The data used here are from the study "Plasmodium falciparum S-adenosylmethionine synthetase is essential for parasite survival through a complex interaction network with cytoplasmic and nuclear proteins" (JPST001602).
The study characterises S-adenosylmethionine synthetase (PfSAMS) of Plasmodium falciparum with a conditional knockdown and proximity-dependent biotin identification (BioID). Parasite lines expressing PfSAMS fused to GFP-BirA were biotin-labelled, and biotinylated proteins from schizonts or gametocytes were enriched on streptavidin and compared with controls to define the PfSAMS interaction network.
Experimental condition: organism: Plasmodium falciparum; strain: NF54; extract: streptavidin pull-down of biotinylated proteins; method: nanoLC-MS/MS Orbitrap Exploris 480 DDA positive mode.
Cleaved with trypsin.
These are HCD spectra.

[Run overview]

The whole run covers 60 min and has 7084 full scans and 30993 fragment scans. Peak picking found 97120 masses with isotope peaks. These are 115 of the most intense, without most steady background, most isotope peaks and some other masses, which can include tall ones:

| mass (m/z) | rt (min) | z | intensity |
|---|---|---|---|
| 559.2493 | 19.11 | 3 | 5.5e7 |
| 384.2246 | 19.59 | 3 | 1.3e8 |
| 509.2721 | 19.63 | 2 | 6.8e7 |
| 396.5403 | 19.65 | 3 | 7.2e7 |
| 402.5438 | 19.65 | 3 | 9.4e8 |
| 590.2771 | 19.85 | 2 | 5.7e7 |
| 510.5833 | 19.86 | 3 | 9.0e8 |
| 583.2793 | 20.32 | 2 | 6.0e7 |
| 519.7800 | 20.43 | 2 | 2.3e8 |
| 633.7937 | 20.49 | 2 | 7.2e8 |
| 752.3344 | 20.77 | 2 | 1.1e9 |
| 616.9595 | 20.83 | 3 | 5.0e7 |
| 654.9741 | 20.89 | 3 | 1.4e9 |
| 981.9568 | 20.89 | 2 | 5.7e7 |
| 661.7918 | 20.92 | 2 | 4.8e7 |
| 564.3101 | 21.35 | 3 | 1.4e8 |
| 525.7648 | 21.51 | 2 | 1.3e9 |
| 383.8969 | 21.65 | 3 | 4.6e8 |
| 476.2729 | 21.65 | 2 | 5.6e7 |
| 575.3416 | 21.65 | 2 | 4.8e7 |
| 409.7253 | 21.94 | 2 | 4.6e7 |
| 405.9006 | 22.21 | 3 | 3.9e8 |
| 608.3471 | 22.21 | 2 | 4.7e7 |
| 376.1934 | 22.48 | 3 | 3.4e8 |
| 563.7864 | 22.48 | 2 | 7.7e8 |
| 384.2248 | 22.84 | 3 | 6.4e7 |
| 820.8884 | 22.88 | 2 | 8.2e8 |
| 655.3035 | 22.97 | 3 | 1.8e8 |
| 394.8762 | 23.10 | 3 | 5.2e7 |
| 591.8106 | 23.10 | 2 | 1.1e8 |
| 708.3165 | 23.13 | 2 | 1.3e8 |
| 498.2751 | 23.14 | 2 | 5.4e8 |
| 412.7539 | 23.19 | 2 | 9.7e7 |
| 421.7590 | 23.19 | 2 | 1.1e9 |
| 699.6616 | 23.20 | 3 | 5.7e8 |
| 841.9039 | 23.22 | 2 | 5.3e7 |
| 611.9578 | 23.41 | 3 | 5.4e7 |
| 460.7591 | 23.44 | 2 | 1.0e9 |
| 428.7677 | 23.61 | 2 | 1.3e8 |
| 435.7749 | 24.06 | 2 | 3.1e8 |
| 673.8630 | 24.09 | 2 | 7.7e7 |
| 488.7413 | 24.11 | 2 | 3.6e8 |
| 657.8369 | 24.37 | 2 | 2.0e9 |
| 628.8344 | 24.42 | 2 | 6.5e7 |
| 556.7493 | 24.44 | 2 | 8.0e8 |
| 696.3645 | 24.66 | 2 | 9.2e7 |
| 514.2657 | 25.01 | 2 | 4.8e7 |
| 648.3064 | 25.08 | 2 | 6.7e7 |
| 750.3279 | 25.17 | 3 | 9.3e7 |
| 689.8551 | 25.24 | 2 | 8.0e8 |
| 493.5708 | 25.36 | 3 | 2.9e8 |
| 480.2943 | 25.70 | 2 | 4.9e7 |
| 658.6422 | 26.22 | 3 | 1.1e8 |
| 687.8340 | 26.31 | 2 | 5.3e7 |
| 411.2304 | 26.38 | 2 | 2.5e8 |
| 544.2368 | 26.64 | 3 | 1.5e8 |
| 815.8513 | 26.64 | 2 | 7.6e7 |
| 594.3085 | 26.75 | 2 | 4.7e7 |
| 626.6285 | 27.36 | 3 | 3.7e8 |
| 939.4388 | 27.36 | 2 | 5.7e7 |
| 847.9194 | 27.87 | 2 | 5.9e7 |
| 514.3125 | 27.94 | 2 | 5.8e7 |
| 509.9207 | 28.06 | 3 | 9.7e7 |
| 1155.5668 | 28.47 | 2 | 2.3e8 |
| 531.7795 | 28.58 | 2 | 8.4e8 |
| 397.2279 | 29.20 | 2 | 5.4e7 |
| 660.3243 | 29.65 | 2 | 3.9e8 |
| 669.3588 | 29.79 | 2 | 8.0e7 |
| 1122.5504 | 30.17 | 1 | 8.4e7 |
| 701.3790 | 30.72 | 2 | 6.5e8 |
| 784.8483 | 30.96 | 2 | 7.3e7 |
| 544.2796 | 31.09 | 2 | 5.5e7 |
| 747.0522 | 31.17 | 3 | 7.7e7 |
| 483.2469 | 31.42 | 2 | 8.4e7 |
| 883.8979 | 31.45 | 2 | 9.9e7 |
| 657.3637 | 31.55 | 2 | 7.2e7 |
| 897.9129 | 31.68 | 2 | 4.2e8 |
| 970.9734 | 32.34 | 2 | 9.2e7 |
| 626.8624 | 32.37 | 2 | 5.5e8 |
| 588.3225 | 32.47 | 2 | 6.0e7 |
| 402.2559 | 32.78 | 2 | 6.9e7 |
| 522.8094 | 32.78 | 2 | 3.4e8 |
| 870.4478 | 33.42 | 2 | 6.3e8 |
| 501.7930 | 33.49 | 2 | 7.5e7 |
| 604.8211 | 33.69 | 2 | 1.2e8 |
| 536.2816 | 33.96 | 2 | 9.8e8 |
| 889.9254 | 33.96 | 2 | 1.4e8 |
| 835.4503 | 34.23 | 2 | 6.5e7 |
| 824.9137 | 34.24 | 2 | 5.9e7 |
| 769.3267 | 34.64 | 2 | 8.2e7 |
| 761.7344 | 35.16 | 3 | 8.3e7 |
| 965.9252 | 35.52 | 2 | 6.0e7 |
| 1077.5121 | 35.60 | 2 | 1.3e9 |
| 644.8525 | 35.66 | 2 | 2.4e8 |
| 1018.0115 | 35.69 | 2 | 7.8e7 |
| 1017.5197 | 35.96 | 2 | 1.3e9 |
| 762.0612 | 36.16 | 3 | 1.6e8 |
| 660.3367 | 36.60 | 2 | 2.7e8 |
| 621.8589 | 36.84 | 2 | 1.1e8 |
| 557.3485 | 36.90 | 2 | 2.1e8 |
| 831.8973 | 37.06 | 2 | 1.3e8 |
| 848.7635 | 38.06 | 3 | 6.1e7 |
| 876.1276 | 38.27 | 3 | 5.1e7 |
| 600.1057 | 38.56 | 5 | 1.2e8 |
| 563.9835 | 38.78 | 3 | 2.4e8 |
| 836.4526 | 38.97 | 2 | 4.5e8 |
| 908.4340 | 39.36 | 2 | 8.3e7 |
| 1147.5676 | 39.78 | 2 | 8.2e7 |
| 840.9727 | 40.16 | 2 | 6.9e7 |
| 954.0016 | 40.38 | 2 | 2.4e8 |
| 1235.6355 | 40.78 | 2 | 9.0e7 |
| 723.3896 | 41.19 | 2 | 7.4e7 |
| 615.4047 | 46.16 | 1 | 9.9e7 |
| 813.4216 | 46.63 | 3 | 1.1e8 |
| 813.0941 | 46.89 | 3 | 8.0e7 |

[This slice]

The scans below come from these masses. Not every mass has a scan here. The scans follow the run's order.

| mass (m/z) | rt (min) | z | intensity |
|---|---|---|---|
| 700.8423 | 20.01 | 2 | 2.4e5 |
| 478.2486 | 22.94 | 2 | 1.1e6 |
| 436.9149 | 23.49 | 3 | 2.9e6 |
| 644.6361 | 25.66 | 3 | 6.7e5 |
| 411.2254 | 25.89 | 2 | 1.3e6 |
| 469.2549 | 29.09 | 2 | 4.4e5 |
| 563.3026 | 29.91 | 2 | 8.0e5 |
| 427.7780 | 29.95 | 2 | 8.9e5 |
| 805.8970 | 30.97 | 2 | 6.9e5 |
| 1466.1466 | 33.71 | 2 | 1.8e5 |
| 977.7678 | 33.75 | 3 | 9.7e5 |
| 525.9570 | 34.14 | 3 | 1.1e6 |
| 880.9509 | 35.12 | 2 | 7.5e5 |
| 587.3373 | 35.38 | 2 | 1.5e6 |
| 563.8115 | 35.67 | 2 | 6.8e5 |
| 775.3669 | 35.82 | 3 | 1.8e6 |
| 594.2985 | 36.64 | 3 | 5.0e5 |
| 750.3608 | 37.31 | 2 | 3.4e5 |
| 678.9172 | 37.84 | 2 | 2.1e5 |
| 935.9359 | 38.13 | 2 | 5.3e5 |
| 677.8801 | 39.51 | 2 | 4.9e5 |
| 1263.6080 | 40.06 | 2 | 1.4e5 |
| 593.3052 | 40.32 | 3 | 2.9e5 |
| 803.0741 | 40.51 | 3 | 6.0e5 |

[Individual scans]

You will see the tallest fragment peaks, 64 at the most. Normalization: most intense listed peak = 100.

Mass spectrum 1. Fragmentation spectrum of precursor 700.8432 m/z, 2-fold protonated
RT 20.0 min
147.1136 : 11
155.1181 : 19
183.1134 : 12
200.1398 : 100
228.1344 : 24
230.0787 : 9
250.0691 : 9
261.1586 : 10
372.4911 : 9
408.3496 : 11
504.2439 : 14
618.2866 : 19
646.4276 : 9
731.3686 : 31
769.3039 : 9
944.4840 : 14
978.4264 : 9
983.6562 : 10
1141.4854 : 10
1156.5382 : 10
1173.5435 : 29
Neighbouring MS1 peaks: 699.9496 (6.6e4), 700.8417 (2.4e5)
Ions assigned: y1 at 147.1136; a2 at 200.1398; b2 at 228.1344; int. ND at 230.0787; y4 at 504.2439; y5 at 618.2866; y6 at 731.3686; y8 at 944.4840; y10-NH3 at 1156.5382; y10 at 1173.5435
Putative IDs:
1. NINDNVLNNNEK [0.99]

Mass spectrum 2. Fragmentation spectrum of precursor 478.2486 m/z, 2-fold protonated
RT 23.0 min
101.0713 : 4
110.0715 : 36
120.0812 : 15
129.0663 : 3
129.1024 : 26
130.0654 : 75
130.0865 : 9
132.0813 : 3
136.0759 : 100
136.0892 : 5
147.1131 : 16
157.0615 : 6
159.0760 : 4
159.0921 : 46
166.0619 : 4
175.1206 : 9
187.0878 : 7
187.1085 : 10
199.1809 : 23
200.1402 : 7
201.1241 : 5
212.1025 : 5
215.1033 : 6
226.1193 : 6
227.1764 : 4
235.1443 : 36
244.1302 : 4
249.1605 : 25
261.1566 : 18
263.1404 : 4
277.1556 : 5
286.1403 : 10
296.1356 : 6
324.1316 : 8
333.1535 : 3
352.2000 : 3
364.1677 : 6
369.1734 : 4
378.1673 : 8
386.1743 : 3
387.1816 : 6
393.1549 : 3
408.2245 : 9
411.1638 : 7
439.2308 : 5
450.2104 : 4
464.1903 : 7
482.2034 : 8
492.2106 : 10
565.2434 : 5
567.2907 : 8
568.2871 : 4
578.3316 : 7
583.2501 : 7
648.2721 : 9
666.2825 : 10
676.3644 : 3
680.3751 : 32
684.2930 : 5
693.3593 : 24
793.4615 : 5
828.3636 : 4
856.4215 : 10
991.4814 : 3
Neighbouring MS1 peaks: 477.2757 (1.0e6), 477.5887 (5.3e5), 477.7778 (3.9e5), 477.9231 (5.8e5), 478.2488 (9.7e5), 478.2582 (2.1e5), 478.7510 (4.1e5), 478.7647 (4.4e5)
Ions assigned: imm(F) at 120.0812; y1-H2O at 129.1024; y1-NH3 at 130.0865; imm(Y) at 136.0759; y1 at 147.1131; a2 at 235.1443; y2-NH3 at 244.1302; y2 at 261.1566; b2 at 263.1404; int. DVA at 286.1403; b3 at 378.1673; y3 at 408.2245; y5 at 578.3316; y6 at 693.3593; y7 at 856.4215
Putative IDs:
1. VYDVAFNK [0.99]

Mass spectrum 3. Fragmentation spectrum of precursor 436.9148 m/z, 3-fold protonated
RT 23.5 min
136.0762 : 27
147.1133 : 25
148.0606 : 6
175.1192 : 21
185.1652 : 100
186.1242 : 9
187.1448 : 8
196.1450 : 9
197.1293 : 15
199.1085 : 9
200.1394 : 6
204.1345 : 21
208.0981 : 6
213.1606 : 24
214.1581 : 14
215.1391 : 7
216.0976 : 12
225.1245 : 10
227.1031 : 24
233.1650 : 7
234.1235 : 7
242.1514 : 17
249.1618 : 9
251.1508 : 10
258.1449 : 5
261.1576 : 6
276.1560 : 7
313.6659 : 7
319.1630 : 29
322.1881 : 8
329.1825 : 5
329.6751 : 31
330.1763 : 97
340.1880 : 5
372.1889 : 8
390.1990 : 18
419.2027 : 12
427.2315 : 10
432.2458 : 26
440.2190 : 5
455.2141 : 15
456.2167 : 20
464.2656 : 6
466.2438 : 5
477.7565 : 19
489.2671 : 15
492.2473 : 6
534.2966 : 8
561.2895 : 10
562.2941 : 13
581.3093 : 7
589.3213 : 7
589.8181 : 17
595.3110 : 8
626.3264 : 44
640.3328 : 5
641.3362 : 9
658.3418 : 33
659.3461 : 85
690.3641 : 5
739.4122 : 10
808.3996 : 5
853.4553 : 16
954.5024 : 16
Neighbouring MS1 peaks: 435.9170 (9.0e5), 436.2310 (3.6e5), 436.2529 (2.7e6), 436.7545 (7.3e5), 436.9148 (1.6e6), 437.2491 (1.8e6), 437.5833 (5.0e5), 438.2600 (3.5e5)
Ions assigned: y1 at 147.1133; a2 at 214.1581; b2-NH3 at 225.1245; b2 at 242.1514; y2-H2O at 258.1449; y2 at 276.1560; y5 2+ at 313.6659; int. LTN at 329.1825; y3-H2O at 372.1889; y3 at 390.1990; y7 2+ at 427.2315; int. NIHV at 464.2656; int. TNIH at 466.2438; y8 2+ at 477.7565; y4 at 489.2671; y9 2+ at 534.2966; y10-H2O 2+ at 589.3213; y10-NH3 2+ at 589.8181; y5 at 626.3264; y6 at 739.4122; y7 at 853.4553; y8 at 954.5024
Putative IDs:
1. IQLTNIHVNEK [0.99]

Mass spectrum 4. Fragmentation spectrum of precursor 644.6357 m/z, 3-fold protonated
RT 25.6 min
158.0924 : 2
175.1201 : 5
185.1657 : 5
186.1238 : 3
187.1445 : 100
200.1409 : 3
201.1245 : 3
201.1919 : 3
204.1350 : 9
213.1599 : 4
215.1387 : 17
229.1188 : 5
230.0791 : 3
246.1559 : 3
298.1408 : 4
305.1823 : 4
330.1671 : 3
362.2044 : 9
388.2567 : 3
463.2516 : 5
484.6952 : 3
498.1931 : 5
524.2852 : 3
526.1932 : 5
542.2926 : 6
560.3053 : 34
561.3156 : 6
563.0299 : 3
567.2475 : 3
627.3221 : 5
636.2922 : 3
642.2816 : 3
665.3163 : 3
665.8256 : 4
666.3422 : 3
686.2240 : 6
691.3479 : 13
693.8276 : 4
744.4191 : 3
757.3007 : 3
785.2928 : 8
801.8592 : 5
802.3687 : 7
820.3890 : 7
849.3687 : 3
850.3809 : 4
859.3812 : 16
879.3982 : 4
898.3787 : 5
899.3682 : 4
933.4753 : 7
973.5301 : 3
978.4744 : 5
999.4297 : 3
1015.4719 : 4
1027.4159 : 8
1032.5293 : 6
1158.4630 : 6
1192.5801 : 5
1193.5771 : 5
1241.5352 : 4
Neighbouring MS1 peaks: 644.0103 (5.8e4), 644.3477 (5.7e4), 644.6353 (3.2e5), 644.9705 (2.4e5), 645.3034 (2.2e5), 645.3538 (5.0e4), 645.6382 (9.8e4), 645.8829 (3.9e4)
Ions assigned: int. VL-CO at 185.1657; y2-H2O at 186.1238; a2 at 187.1445; int. LD-CO at 201.1245; y2 at 204.1350; int. VL at 213.1599; b2 at 215.1387; int. LD at 229.1188; y3 at 305.1823; b3 at 330.1671; y4 at 362.2044; y5 at 463.2516; y6-H2O at 542.2926; y6 at 560.3053; y12 2+ at 665.3163; y7 at 691.3479; y13 2+ at 693.8276; y15 2+ at 801.8592; y8-H2O at 802.3687; y8 at 820.3890; y16-H2O 2+ at 850.3809; y16 2+ at 859.3812; y9 at 933.4753; b9 at 999.4297; y10 at 1032.5293; y11 at 1192.5801; y11 13C at 1193.5771; b11 at 1241.5352
Putative IDs:
1. TLDSEGHC(+57.02)VLEMPTGTGK [0.99]

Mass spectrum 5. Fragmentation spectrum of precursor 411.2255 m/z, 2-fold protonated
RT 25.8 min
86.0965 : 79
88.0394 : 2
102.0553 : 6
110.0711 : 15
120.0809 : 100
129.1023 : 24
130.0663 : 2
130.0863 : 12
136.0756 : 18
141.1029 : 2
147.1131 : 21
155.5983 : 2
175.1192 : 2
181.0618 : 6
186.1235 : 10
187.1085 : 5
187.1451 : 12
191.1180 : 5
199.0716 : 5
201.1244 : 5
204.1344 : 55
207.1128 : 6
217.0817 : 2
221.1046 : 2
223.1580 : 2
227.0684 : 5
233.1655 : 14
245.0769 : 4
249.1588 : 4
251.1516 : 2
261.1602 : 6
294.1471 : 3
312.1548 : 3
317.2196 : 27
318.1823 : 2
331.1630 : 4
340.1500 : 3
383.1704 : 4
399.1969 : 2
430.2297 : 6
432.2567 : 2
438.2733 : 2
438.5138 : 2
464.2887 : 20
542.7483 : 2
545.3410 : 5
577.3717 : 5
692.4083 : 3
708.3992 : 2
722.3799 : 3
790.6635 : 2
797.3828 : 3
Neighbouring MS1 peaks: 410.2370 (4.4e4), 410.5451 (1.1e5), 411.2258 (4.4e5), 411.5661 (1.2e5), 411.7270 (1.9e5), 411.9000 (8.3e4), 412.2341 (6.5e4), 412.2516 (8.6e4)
Ions assigned: imm(L/I) at 86.0965; imm(D) at 88.0394; a1 at 102.0553; imm(F) at 120.0809; y1-H2O at 129.1023; y1-NH3 at 130.0863; y1 at 147.1131; y2-H2O at 186.1235; y2-NH3 at 187.1085; y2 at 204.1344; a2 at 217.0817; b2-H2O at 227.0684; int. LF-CO at 233.1655; b2 at 245.0769; int. LF at 261.1602; y3 at 317.2196; int. FIG at 318.1823; b3-H2O at 340.1500; y4 at 464.2887; y5 at 577.3717; y6 at 692.4083
Putative IDs:
1. EDLFIGK [0.99]

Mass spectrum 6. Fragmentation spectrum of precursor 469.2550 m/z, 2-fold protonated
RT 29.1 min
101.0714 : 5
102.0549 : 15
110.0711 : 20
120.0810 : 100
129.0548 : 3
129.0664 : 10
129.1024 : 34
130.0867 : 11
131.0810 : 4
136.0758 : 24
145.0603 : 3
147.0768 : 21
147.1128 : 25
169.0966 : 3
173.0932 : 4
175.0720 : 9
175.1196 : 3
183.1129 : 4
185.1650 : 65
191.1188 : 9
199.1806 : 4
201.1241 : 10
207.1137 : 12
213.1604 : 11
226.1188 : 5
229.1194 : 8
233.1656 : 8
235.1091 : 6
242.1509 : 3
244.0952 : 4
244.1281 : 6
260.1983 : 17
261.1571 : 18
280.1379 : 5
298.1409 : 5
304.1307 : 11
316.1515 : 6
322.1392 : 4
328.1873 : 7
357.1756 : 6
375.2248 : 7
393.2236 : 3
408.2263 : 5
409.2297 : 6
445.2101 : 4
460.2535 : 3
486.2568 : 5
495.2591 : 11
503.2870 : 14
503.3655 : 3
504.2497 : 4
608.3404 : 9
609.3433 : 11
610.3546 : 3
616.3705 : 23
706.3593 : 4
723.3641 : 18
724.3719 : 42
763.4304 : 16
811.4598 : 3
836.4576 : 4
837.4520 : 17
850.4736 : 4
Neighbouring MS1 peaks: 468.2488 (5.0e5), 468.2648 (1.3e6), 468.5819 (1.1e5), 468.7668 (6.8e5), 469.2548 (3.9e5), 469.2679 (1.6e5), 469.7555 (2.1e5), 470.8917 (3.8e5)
Ions assigned: imm(Q) at 101.0714; imm(F) at 120.0810; y1-H2O at 129.1024; y1-NH3 at 130.0867; a2 at 147.0768; y1 at 147.1128; b2 at 175.0720; y2 at 260.1983; b3-H2O at 304.1307; b3 at 322.1392; int. LQD at 357.1756; y3 at 375.2248; prec-H2O 2+ at 460.2535; y4-NH3 at 486.2568; y4 at 503.2870; int. FLQD at 504.2497; y5 at 616.3705; y6 at 763.4304; y7 at 850.4736
Putative IDs:
1. SSFLQDLK [0.99]

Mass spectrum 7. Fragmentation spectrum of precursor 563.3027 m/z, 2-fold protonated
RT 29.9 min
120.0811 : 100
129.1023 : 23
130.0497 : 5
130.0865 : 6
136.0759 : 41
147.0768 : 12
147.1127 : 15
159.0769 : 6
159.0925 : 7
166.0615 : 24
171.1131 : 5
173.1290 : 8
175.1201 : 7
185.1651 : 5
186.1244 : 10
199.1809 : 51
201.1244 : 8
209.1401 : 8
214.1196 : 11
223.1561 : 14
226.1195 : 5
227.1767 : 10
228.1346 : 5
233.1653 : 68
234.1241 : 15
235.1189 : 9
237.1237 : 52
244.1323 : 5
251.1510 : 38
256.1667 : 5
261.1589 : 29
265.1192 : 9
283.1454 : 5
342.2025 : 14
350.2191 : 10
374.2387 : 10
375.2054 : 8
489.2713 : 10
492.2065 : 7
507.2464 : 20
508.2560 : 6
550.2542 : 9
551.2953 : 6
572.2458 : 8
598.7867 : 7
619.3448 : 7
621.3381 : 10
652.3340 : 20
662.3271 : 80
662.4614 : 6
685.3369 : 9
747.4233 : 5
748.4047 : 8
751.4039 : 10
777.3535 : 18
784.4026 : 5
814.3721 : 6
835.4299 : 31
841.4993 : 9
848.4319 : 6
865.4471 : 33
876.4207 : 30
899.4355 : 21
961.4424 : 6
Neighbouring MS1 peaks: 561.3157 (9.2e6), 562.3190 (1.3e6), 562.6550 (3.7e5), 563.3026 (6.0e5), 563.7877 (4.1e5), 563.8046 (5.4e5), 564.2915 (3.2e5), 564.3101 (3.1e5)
Ions assigned: imm(F) at 120.0811; y1-H2O at 129.1023; y1-NH3 at 130.0865; imm(Y) at 136.0759; y1 at 147.1127; a2 at 233.1653; y2-NH3 at 244.1323; b2 at 261.1589; y3 at 374.2387; b3 at 375.2054; y4 at 489.2713; y5 at 652.3340; y6 at 751.4039; b7-NH3 at 848.4319; b7 at 865.4471
Putative IDs:
1. FINVYDLNK [0.99]
Likely also present: LHVDPENFR/2 at m/z 563.79, with y1 at 175.1201; b2 at 251.1510; b3 at 350.2191; y5 at 662.3271; y6 at 777.3535; y7 at 876.4207

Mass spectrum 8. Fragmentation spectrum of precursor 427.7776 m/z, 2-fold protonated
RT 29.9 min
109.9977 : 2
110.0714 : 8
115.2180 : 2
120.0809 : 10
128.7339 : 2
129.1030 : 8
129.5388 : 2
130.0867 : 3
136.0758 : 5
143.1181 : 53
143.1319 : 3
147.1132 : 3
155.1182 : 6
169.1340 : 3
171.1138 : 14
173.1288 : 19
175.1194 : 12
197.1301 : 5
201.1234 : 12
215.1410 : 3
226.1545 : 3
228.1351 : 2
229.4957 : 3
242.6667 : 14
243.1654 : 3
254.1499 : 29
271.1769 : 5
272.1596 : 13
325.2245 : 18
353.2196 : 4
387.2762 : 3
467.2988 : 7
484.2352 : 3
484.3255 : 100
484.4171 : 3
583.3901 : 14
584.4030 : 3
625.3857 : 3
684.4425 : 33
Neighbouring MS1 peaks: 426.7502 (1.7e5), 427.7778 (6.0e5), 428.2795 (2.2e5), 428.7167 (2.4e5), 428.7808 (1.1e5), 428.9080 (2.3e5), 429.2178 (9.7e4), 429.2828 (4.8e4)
Ions assigned: a2 at 143.1181; int. VP-CO at 169.1340; b2 at 171.1138; int. TV-CO at 173.1288; y1 at 175.1194; int. VP at 197.1301; int. TV at 201.1234; int. LT at 215.1410; y4 2+ at 242.6667; b3-H2O at 254.1499; y2-NH3 at 271.1769; b3 at 272.1596; b4-H2O at 353.2196; y3 at 387.2762; y4-NH3 at 467.2988; y4 at 484.3255; y5 at 583.3901; y6 at 684.4425
Putative IDs:
1. GLTVPVIR [0.99]

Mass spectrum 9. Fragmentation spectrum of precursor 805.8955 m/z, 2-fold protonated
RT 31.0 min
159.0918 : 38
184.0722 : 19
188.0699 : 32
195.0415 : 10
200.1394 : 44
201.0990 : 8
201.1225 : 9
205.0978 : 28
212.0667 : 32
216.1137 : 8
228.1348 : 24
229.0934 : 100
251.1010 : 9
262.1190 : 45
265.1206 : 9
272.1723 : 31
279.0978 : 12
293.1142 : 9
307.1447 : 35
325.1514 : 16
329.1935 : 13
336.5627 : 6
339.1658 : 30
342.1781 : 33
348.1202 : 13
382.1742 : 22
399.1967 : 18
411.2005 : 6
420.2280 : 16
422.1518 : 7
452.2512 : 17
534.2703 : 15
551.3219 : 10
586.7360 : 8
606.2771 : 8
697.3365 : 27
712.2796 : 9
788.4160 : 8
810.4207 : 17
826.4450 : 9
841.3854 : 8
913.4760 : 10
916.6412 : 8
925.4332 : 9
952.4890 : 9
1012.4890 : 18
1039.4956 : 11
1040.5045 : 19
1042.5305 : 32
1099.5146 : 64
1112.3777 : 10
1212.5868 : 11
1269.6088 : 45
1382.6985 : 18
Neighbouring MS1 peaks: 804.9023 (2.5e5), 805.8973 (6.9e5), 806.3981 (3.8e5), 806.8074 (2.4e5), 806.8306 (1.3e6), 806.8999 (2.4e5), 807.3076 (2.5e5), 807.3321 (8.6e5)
Ions assigned: int. NL-CO at 200.1394; a2 at 201.0990; int. IS at 201.1225; b2-NH3 at 212.0667; int. NL at 228.1348; b2 at 229.0934; y2 at 307.1447; b3-NH3 at 325.1514; b3 at 342.1781; b4-NH3 at 382.1742; b4 at 399.1967; y3 at 420.2280; y4 at 534.2703; y5 at 697.3365; y6 at 810.4207; y7 at 925.4332; y8 at 1012.4890; y9 at 1099.5146; y10 at 1212.5868; y11 at 1269.6088; y12 at 1382.6985
Putative IDs:
1. NNLGISSDIYNLC(+57.02)K [0.99]

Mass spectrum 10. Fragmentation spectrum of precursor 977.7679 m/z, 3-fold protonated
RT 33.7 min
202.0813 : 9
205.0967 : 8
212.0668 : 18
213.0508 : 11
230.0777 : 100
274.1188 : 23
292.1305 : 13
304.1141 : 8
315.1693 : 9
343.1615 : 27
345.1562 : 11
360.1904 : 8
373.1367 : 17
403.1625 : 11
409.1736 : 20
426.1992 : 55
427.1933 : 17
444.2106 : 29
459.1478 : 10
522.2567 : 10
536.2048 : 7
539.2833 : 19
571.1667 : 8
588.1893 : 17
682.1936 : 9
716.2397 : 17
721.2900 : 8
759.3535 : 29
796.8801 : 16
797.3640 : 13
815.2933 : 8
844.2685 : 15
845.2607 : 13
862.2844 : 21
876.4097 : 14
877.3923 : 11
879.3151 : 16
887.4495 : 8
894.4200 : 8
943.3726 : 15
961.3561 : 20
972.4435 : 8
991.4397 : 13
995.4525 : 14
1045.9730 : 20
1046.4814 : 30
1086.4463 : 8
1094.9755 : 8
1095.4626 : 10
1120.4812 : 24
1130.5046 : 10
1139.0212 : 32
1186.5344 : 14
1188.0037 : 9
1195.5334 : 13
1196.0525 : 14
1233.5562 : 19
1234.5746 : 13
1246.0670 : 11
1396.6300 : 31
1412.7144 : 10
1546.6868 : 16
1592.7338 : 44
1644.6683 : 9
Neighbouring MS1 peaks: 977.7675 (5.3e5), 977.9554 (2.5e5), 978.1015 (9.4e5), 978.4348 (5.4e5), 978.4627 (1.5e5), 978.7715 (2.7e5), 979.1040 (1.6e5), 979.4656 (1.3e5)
Ions assigned: a2 at 202.0813; b2-H2O at 212.0668; b2-NH3 at 213.0508; b2 at 230.0777; int. TSD at 304.1141; a3 at 315.1693; b3 at 343.1615; b4-H2O at 426.1992; b4 at 444.2106; b5-H2O at 539.2833; y7-H3PO4 at 759.3535; y8-H3PO4 at 887.4495; y16-H3PO4 2+ at 894.4200; y18-H3PO4 2+ at 995.4525; y19-H3PO4 2+ at 1045.9730; b9 at 1046.4814; y19-NH3 2+ at 1086.4463; y20-H3PO4 2+ at 1139.0212; y20 2+ at 1188.0037; y14-H3PO4 at 1546.6868; y14 at 1644.6683
Putative IDs:
1. DNLTLWTSDLQGDQTEEKS(+79.97)KDEGLE [0.85]

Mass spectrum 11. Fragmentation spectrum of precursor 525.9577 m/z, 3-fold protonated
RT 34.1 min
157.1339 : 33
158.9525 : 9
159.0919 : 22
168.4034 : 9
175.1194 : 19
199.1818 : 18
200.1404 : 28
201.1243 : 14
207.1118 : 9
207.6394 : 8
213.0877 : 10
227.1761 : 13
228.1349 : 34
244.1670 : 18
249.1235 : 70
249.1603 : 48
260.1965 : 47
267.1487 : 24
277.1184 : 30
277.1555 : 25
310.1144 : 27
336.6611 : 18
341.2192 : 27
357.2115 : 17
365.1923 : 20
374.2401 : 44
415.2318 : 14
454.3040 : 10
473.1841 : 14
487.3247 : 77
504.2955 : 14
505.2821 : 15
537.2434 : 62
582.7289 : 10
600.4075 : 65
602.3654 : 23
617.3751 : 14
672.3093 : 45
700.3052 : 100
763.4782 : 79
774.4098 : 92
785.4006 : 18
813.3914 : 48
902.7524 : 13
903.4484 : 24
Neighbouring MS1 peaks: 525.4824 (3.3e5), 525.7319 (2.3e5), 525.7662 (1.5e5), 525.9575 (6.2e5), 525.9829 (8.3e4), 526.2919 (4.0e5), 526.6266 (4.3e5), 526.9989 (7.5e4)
Ions assigned: int. LI-CO at 199.1818; a2 at 200.1404; int. LI at 227.1761; b2 at 228.1349; y4 2+ at 244.1670; int. YI-CO at 249.1603; y2 at 260.1965; int. YI at 277.1555; int. HGD at 310.1144; int. LIN at 341.2192; y3-NH3 at 357.2115; b3 at 365.1923; y3 at 374.2401; int. LINL at 454.3040; y4 at 487.3247; b5 at 537.2434; y5 at 600.4075; a6 at 672.3093; b6 at 700.3052; y6 at 763.4782; a7 at 785.4006; b7 at 813.3914
Putative IDs:
1. NIHGDYIYLINLK [0.99]

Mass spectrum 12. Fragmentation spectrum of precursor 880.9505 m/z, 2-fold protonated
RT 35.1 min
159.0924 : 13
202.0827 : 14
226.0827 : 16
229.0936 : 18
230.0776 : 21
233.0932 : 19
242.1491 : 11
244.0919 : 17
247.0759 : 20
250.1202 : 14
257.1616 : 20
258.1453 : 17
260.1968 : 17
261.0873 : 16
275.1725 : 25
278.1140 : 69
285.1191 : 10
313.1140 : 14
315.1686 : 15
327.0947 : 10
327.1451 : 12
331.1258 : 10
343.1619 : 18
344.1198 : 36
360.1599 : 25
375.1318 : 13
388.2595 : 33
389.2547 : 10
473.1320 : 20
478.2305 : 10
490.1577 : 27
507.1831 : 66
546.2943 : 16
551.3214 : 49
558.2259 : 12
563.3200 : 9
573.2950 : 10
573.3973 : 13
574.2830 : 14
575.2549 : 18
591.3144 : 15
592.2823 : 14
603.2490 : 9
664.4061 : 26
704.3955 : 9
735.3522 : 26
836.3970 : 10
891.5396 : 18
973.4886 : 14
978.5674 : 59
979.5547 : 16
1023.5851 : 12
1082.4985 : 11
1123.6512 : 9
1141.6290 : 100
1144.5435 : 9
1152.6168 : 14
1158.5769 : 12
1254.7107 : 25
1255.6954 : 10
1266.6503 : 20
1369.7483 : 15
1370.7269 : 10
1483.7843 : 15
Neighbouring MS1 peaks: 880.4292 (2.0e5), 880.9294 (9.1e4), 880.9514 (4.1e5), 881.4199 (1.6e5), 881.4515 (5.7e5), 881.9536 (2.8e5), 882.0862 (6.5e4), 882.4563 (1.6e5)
Ions assigned: int. SN at 202.0827; int. NN at 229.0936; int. ND at 230.0776; int. LQ at 242.1491; a2 at 250.1202; y2-H2O at 257.1616; y2-NH3 at 258.1453; b2-NH3 at 261.0873; y2 at 275.1725; b2 at 278.1140; int. SNL at 315.1686; int. NDI at 343.1619; int. NND at 344.1198; b3-NH3 at 375.1318; y3 at 388.2595; int. IYSN at 478.2305; b4-NH3 at 490.1577; b4 at 507.1831; y4 at 551.3214; b5-NH3 at 603.2490; y5 at 664.4061; y7 at 891.5396; y8 at 978.5674; y9 at 1141.6290; y10 at 1254.7107; y11 at 1369.7483; y12 at 1483.7843
Putative IDs:
1. YNNDIYSNLLYLQK [0.99]

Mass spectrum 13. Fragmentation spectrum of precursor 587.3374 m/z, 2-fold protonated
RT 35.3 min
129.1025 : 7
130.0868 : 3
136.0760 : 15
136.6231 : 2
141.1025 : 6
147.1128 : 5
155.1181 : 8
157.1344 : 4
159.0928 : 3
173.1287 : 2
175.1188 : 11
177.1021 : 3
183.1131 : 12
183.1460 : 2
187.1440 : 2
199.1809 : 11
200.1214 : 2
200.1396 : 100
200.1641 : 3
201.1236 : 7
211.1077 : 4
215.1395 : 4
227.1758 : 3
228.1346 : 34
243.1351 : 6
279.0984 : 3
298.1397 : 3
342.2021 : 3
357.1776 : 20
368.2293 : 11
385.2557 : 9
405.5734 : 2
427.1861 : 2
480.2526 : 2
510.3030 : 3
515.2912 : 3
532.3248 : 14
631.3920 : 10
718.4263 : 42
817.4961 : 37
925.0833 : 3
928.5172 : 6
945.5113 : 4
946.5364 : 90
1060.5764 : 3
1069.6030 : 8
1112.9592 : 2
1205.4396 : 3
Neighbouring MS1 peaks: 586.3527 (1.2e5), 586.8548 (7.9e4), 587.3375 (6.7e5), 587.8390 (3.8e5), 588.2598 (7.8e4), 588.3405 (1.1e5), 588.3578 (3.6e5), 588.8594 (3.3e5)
Ions assigned: y1 at 175.1188; a2 at 200.1396; b2-NH3 at 211.1077; int. IE-CO at 215.1395; b2 at 228.1346; int. IE at 243.1351; int. IEV at 342.2021; b3 at 357.1776; y3-NH3 at 368.2293; y3 at 385.2557; y4 at 532.3248; y5 at 631.3920; y6 at 718.4263; y7 at 817.4961; y8 at 946.5364
Putative IDs:
1. NIEVSVFPIR [0.99]

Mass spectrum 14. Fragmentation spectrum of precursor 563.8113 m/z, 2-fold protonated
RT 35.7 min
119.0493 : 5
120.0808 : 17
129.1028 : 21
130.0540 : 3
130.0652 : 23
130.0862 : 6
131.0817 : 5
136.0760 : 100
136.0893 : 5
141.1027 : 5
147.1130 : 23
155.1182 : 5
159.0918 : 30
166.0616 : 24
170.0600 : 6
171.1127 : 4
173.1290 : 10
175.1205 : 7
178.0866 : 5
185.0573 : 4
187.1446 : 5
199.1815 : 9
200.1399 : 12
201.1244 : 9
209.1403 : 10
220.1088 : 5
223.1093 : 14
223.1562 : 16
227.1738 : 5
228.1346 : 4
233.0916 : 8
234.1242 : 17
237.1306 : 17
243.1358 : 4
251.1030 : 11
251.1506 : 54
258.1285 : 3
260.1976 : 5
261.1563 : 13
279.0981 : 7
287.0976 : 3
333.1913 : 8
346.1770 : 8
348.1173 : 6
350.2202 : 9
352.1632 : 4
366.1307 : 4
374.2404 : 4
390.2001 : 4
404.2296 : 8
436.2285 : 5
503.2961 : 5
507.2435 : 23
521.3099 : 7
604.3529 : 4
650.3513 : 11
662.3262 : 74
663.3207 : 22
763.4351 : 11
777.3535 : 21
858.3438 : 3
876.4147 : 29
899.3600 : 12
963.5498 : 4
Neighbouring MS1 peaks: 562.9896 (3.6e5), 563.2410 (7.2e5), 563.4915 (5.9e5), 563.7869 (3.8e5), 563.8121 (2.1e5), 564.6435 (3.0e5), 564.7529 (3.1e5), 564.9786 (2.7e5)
Ions assigned: imm(F) at 120.0808; y1-H2O at 129.1028; y1-NH3 at 130.0862; imm(Y) at 136.0760; y1 at 147.1130; a2 at 223.1093; b2-H2O at 233.0916; b2 at 251.1030; y2 at 261.1563; b3-H2O at 346.1770; y3 at 374.2404; int. IEF at 390.2001; y4-H2O at 503.2961; y4 at 521.3099; y5 at 650.3513; y6 at 763.4351; y8 at 963.5498
Putative IDs:
1. YSLIEFINK [0.99]

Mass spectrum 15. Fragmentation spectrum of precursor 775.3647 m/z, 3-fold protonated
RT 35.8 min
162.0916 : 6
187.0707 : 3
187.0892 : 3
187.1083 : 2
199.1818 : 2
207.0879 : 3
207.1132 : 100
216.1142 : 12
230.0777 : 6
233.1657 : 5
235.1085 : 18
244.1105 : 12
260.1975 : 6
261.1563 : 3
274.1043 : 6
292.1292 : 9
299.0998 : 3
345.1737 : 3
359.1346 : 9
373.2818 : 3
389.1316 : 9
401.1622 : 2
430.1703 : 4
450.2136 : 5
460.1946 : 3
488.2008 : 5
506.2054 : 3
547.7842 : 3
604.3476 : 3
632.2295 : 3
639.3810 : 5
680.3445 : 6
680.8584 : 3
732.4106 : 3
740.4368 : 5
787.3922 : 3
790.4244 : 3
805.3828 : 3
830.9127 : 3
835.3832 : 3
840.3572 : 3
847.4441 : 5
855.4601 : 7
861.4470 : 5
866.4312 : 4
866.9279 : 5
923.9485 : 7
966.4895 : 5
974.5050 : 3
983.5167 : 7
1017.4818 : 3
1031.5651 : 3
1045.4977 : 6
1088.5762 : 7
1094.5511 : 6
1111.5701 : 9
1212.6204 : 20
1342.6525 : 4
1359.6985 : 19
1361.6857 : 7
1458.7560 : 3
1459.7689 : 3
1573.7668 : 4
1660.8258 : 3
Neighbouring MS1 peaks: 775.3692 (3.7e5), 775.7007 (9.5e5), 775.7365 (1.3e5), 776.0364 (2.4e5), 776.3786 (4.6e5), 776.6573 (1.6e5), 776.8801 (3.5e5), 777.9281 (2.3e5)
Ions assigned: int. DA at 187.0707; a2 at 207.1132; int. GW-CO at 216.1142; b2 at 235.1085; int. GW at 244.1105; y2 at 260.1975; int. DAS at 274.1043; b3 at 292.1292; int. GWD at 359.1346; y3 at 373.2818; int. DASD at 389.1316; int. GWDA at 430.1703; b4-H2O at 460.1946; int. FGWD at 506.2054; y9-NH3 2+ at 547.7842; y5 at 639.3810; y11 2+ at 680.3445; y6 at 740.4368; y13 2+ at 787.3922; y14 2+ at 830.9127; y7 at 855.4601; y15 2+ at 866.4312; y15 2+ 13C at 866.9279; y16 2+ at 923.9485; y8-NH3 at 966.4895; y8 at 983.5167; y18 2+ at 1045.4977; y9-NH3 at 1094.5511; y9 at 1111.5701; y10 at 1212.6204; y11-NH3 at 1342.6525; y11 at 1359.6985; y12 at 1458.7560; y12 13C at 1459.7689; y13 at 1573.7668; y14 at 1660.8258
Putative IDs:
1. SFGWDASDVFTQQDTHELLK [0.99]

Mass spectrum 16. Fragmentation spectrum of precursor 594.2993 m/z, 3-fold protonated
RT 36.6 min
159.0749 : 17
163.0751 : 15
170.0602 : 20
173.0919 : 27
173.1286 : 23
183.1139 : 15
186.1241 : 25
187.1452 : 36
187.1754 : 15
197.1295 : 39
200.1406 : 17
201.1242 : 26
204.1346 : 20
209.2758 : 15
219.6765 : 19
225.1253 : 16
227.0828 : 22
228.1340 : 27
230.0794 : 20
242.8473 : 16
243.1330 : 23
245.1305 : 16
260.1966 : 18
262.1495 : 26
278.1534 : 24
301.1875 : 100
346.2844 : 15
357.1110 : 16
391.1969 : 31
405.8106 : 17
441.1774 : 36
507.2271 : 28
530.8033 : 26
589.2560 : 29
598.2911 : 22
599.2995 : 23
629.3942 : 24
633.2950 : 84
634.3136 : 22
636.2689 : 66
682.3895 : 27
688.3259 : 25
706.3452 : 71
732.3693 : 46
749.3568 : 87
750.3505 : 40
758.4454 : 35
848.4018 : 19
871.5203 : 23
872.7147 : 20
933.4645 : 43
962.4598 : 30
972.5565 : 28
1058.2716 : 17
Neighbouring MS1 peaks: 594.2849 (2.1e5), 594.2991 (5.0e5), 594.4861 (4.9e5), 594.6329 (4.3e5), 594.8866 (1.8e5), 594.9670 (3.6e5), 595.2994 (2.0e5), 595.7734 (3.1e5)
Ions assigned: y2 at 278.1534; b3 at 391.1969; y4 at 507.2271; b5-H2O at 589.2560; y5 at 636.2689; b6-H2O at 688.3259; b6 at 706.3452; y6 at 749.3568; y7 at 848.4018; b8 at 933.4645; y8 at 962.4598
Putative IDs:
1. KFDESVINVLENDMK [0.99]

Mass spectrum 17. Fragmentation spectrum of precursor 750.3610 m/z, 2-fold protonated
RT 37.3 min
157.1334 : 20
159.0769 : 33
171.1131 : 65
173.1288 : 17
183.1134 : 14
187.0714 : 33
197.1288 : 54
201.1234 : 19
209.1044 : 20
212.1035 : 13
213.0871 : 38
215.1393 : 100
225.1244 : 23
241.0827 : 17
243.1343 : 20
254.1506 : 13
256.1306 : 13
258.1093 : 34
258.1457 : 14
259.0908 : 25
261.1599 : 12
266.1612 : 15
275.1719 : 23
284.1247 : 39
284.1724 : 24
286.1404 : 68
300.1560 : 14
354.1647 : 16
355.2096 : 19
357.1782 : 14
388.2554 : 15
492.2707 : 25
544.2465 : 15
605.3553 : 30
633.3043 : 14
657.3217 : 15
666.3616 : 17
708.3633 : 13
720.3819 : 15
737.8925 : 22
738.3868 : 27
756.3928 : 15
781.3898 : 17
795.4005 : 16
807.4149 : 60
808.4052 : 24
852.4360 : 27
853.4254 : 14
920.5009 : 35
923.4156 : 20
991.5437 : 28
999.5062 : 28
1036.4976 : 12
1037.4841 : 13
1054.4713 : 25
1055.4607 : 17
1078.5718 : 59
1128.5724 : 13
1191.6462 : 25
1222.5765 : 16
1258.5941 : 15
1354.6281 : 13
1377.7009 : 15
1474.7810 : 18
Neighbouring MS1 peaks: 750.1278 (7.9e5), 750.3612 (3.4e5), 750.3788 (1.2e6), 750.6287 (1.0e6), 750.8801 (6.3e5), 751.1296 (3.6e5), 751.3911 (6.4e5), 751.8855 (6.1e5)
Ions assigned: a2 at 215.1393; b2-H2O at 225.1244; b2 at 243.1343; y2-NH3 at 258.1457; y2 at 275.1719; b3-H2O at 354.1647; y3 at 388.2554; y5 at 666.3616; y6 at 781.3898; y7 at 852.4360; y8 at 999.5062
Putative IDs:
1. EIEEFADMFIQK [0.99]

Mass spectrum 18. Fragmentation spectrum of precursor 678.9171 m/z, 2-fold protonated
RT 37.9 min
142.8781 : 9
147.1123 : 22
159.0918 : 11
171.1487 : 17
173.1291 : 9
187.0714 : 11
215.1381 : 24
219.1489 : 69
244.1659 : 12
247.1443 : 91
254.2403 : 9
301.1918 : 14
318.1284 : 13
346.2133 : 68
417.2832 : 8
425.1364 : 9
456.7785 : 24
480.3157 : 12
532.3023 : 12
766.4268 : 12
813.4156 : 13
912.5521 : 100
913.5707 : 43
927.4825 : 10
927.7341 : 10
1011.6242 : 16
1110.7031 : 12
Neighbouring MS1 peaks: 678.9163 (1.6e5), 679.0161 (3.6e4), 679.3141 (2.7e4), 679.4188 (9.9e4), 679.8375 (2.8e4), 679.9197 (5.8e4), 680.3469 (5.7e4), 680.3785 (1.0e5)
Ions assigned: y1 at 147.1123; a2 at 219.1489; b2 at 247.1443; b3 at 346.2133; y9 2+ at 456.7785; int. PGIIV at 480.3157; y5 at 532.3023; y9 at 912.5521; y10 at 1011.6242; y11 at 1110.7031
Putative IDs:
1. FVVVPGIIVQASK [0.85]

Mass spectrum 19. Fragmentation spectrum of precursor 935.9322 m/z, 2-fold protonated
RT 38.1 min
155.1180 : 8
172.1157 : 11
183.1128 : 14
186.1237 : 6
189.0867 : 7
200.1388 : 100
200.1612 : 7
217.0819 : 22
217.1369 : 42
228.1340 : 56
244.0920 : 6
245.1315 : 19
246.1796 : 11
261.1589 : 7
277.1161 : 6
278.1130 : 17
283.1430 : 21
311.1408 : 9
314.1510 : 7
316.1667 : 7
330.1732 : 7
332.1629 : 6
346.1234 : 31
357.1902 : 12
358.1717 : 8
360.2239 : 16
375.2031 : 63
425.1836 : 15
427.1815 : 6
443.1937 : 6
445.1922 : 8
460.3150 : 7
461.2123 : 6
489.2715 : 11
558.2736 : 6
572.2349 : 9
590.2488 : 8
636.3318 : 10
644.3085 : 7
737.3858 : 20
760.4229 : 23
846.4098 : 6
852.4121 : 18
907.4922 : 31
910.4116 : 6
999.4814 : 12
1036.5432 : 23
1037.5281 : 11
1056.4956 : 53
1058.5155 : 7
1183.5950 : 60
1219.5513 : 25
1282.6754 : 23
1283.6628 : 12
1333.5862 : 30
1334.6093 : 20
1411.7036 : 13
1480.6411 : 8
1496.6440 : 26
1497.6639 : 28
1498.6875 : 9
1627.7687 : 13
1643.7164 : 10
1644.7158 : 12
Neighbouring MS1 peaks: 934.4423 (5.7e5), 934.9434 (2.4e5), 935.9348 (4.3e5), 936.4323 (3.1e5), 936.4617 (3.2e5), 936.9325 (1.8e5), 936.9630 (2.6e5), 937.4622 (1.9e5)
Ions assigned: int. DT-CO at 189.0867; a2 at 200.1388; int. DT at 217.0819; b2 at 228.1340; int. EN at 244.0920; y2 at 246.1796; int. LF at 261.1589; int. FE at 277.1161; int. YN at 278.1130; int. FY-CO at 283.1430; int. FY at 311.1408; b3-H2O at 357.1902; b3-NH3 at 358.1717; y3 at 360.2239; b3 at 375.2031; int. FYN at 425.1836; y4 at 489.2715; y5 at 636.3318; y6 at 737.3858; y7 at 852.4121; y8 at 999.4814; y9 at 1056.4956; y10 at 1219.5513; y11 at 1333.5862; y12 at 1496.6440; y13 at 1643.7164; y13 13C at 1644.7158
Putative IDs:
1. NLFYNYGFDTFENVK [0.90]

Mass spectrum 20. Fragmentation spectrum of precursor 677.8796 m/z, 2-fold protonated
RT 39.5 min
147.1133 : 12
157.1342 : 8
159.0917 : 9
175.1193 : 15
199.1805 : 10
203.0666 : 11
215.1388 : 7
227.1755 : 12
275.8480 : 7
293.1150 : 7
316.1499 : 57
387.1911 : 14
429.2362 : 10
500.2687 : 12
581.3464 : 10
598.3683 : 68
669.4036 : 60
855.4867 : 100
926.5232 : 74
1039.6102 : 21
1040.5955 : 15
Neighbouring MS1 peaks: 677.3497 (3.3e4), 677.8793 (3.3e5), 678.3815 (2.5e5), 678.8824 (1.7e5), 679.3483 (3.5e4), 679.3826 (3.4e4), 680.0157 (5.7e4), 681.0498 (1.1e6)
Ions assigned: imm(W) at 159.0917; y1 at 175.1193; int. LL-CO at 199.1805; b2 at 203.0666; int. LL at 227.1755; b3 at 316.1499; b4 at 429.2362; b5 at 500.2687; y5-NH3 at 581.3464; y5 at 598.3683; y6 at 669.4036; y7 at 855.4867; y8 at 926.5232; y9 at 1039.6102
Putative IDs:
1. SDLLAWAPVLNR [0.99]

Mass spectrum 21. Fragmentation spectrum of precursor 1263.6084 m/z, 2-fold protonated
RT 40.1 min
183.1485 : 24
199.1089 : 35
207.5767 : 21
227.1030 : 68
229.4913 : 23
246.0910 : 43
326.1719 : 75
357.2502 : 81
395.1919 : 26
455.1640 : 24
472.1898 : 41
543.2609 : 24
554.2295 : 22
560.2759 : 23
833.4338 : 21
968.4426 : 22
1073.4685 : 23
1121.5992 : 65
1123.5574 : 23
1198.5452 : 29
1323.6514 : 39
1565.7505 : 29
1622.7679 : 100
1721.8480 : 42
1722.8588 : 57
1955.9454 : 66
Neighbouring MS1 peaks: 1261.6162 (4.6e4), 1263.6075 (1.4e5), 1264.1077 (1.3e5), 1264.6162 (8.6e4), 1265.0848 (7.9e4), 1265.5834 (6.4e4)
Ions assigned: int. PE-CO at 199.1089; int. PE at 227.1030; b2 at 246.0910; int. PEV at 326.1719; y3 at 357.2502; b4-NH3 at 455.1640; b4 at 472.1898; b5-NH3 at 554.2295; y10 at 1121.5992; y12 at 1323.6514; y14 at 1565.7505; y15 at 1622.7679; y16 at 1721.8480; y16 13C at 1722.8588; y18 at 1955.9454
Putative IDs:
1. MNPEVSFVGNQSDGFGLDFQPIK [0.90]

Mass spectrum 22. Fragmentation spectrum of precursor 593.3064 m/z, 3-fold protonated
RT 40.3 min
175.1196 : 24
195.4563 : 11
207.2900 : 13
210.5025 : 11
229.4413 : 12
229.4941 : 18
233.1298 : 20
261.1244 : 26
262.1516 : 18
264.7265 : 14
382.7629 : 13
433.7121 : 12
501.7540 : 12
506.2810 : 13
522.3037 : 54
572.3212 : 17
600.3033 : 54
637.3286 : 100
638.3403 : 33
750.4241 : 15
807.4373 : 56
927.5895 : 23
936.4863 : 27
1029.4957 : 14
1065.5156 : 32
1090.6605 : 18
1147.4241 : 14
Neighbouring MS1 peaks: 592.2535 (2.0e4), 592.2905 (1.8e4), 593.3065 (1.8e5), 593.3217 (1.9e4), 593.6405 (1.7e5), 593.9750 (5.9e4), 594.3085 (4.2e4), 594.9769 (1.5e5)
Ions assigned: y1 at 175.1196; y2 at 262.1516; y4 at 522.3037; b5 at 600.3033; y5 at 637.3286; y6 at 750.4241; y7 at 807.4373; y8 at 936.4863; y9 at 1065.5156
Putative IDs:
1. NEKDIIEEGLDFLSR [0.99]

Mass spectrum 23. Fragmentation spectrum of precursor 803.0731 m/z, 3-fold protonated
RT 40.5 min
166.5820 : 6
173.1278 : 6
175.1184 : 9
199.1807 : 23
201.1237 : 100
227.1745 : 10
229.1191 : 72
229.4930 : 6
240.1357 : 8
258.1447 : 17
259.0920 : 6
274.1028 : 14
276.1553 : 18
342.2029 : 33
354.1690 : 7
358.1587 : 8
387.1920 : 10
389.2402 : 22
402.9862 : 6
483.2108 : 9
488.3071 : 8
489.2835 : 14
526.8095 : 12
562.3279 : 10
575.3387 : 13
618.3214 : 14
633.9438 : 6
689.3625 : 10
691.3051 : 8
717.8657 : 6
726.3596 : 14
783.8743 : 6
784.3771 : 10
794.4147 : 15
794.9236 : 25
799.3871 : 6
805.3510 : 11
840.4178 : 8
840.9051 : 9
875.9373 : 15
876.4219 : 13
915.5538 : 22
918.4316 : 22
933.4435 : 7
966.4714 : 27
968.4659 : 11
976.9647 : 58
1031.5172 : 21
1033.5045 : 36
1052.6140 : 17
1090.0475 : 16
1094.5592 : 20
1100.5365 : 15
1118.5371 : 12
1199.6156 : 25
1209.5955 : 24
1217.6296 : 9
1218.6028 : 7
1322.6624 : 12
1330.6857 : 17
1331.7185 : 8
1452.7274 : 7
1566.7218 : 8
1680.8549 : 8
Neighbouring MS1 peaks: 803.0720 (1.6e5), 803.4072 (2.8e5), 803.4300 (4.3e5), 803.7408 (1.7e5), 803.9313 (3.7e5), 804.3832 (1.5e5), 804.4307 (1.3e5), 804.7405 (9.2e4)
Ions assigned: y1 at 175.1184; int. II-CO at 199.1807; a2 at 201.1237; int. II at 227.1745; b2 at 229.1191; int. SDA at 274.1028; b3 at 342.2029; int. LDE at 358.1587; y4 at 489.2835; y5 at 618.3214; y6 at 689.3625; y12 2+ at 726.3596; y13 2+ at 783.8743; y13 2+ 13C at 784.3771; y14 2+ at 840.4178; y15 2+ at 875.9373; y16 2+ at 933.4435; y8 at 966.4714; y17-NH3 2+ at 968.4659; y17 2+ at 976.9647; y18 2+ at 1033.5045; y19 2+ at 1090.0475; y9 at 1094.5592; y10 at 1209.5955; y11 at 1322.6624; y13 at 1566.7218
Putative IDs:
1. DIILSDALDELDKYNAETVNR [0.99]

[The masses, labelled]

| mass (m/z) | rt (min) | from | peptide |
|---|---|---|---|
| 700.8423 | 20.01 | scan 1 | NINDNVLNNNEK |
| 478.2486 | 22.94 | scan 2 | VYDVAFNK |
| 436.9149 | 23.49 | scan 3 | IQLTNIHVNEK |
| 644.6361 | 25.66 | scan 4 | TLDSEGHC(+57.02)VLEMPTGTGK |
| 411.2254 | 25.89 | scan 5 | EDLFIGK |
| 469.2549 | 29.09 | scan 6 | SSFLQDLK |
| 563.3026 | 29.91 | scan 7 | FINVYDLNK |
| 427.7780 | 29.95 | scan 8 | GLTVPVIR |
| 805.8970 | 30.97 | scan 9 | NNLGISSDIYNLC(+57.02)K |
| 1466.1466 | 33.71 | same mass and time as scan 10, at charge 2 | DNLTLWTSDLQGDQTEEKS(+79.97)KDEGLE |
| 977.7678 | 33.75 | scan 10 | DNLTLWTSDLQGDQTEEKS(+79.97)KDEGLE |
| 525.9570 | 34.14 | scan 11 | NIHGDYIYLINLK |
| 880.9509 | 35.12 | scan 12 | YNNDIYSNLLYLQK |
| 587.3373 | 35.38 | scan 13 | NIEVSVFPIR |
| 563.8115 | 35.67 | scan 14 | YSLIEFINK |
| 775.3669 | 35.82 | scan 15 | SFGWDASDVFTQQDTHELLK |
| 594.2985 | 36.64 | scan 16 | KFDESVINVLENDMK |
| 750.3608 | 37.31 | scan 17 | EIEEFADMFIQK |
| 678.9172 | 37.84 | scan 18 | FVVVPGIIVQASK |
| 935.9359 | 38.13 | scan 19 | NLFYNYGFDTFENVK |
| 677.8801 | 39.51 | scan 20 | SDLLAWAPVLNR |
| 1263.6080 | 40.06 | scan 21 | MNPEVSFVGNQSDGFGLDFQPIK |
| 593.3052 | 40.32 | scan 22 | NEKDIIEEGLDFLSR |
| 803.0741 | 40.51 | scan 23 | DIILSDALDELDKYNAETVNR |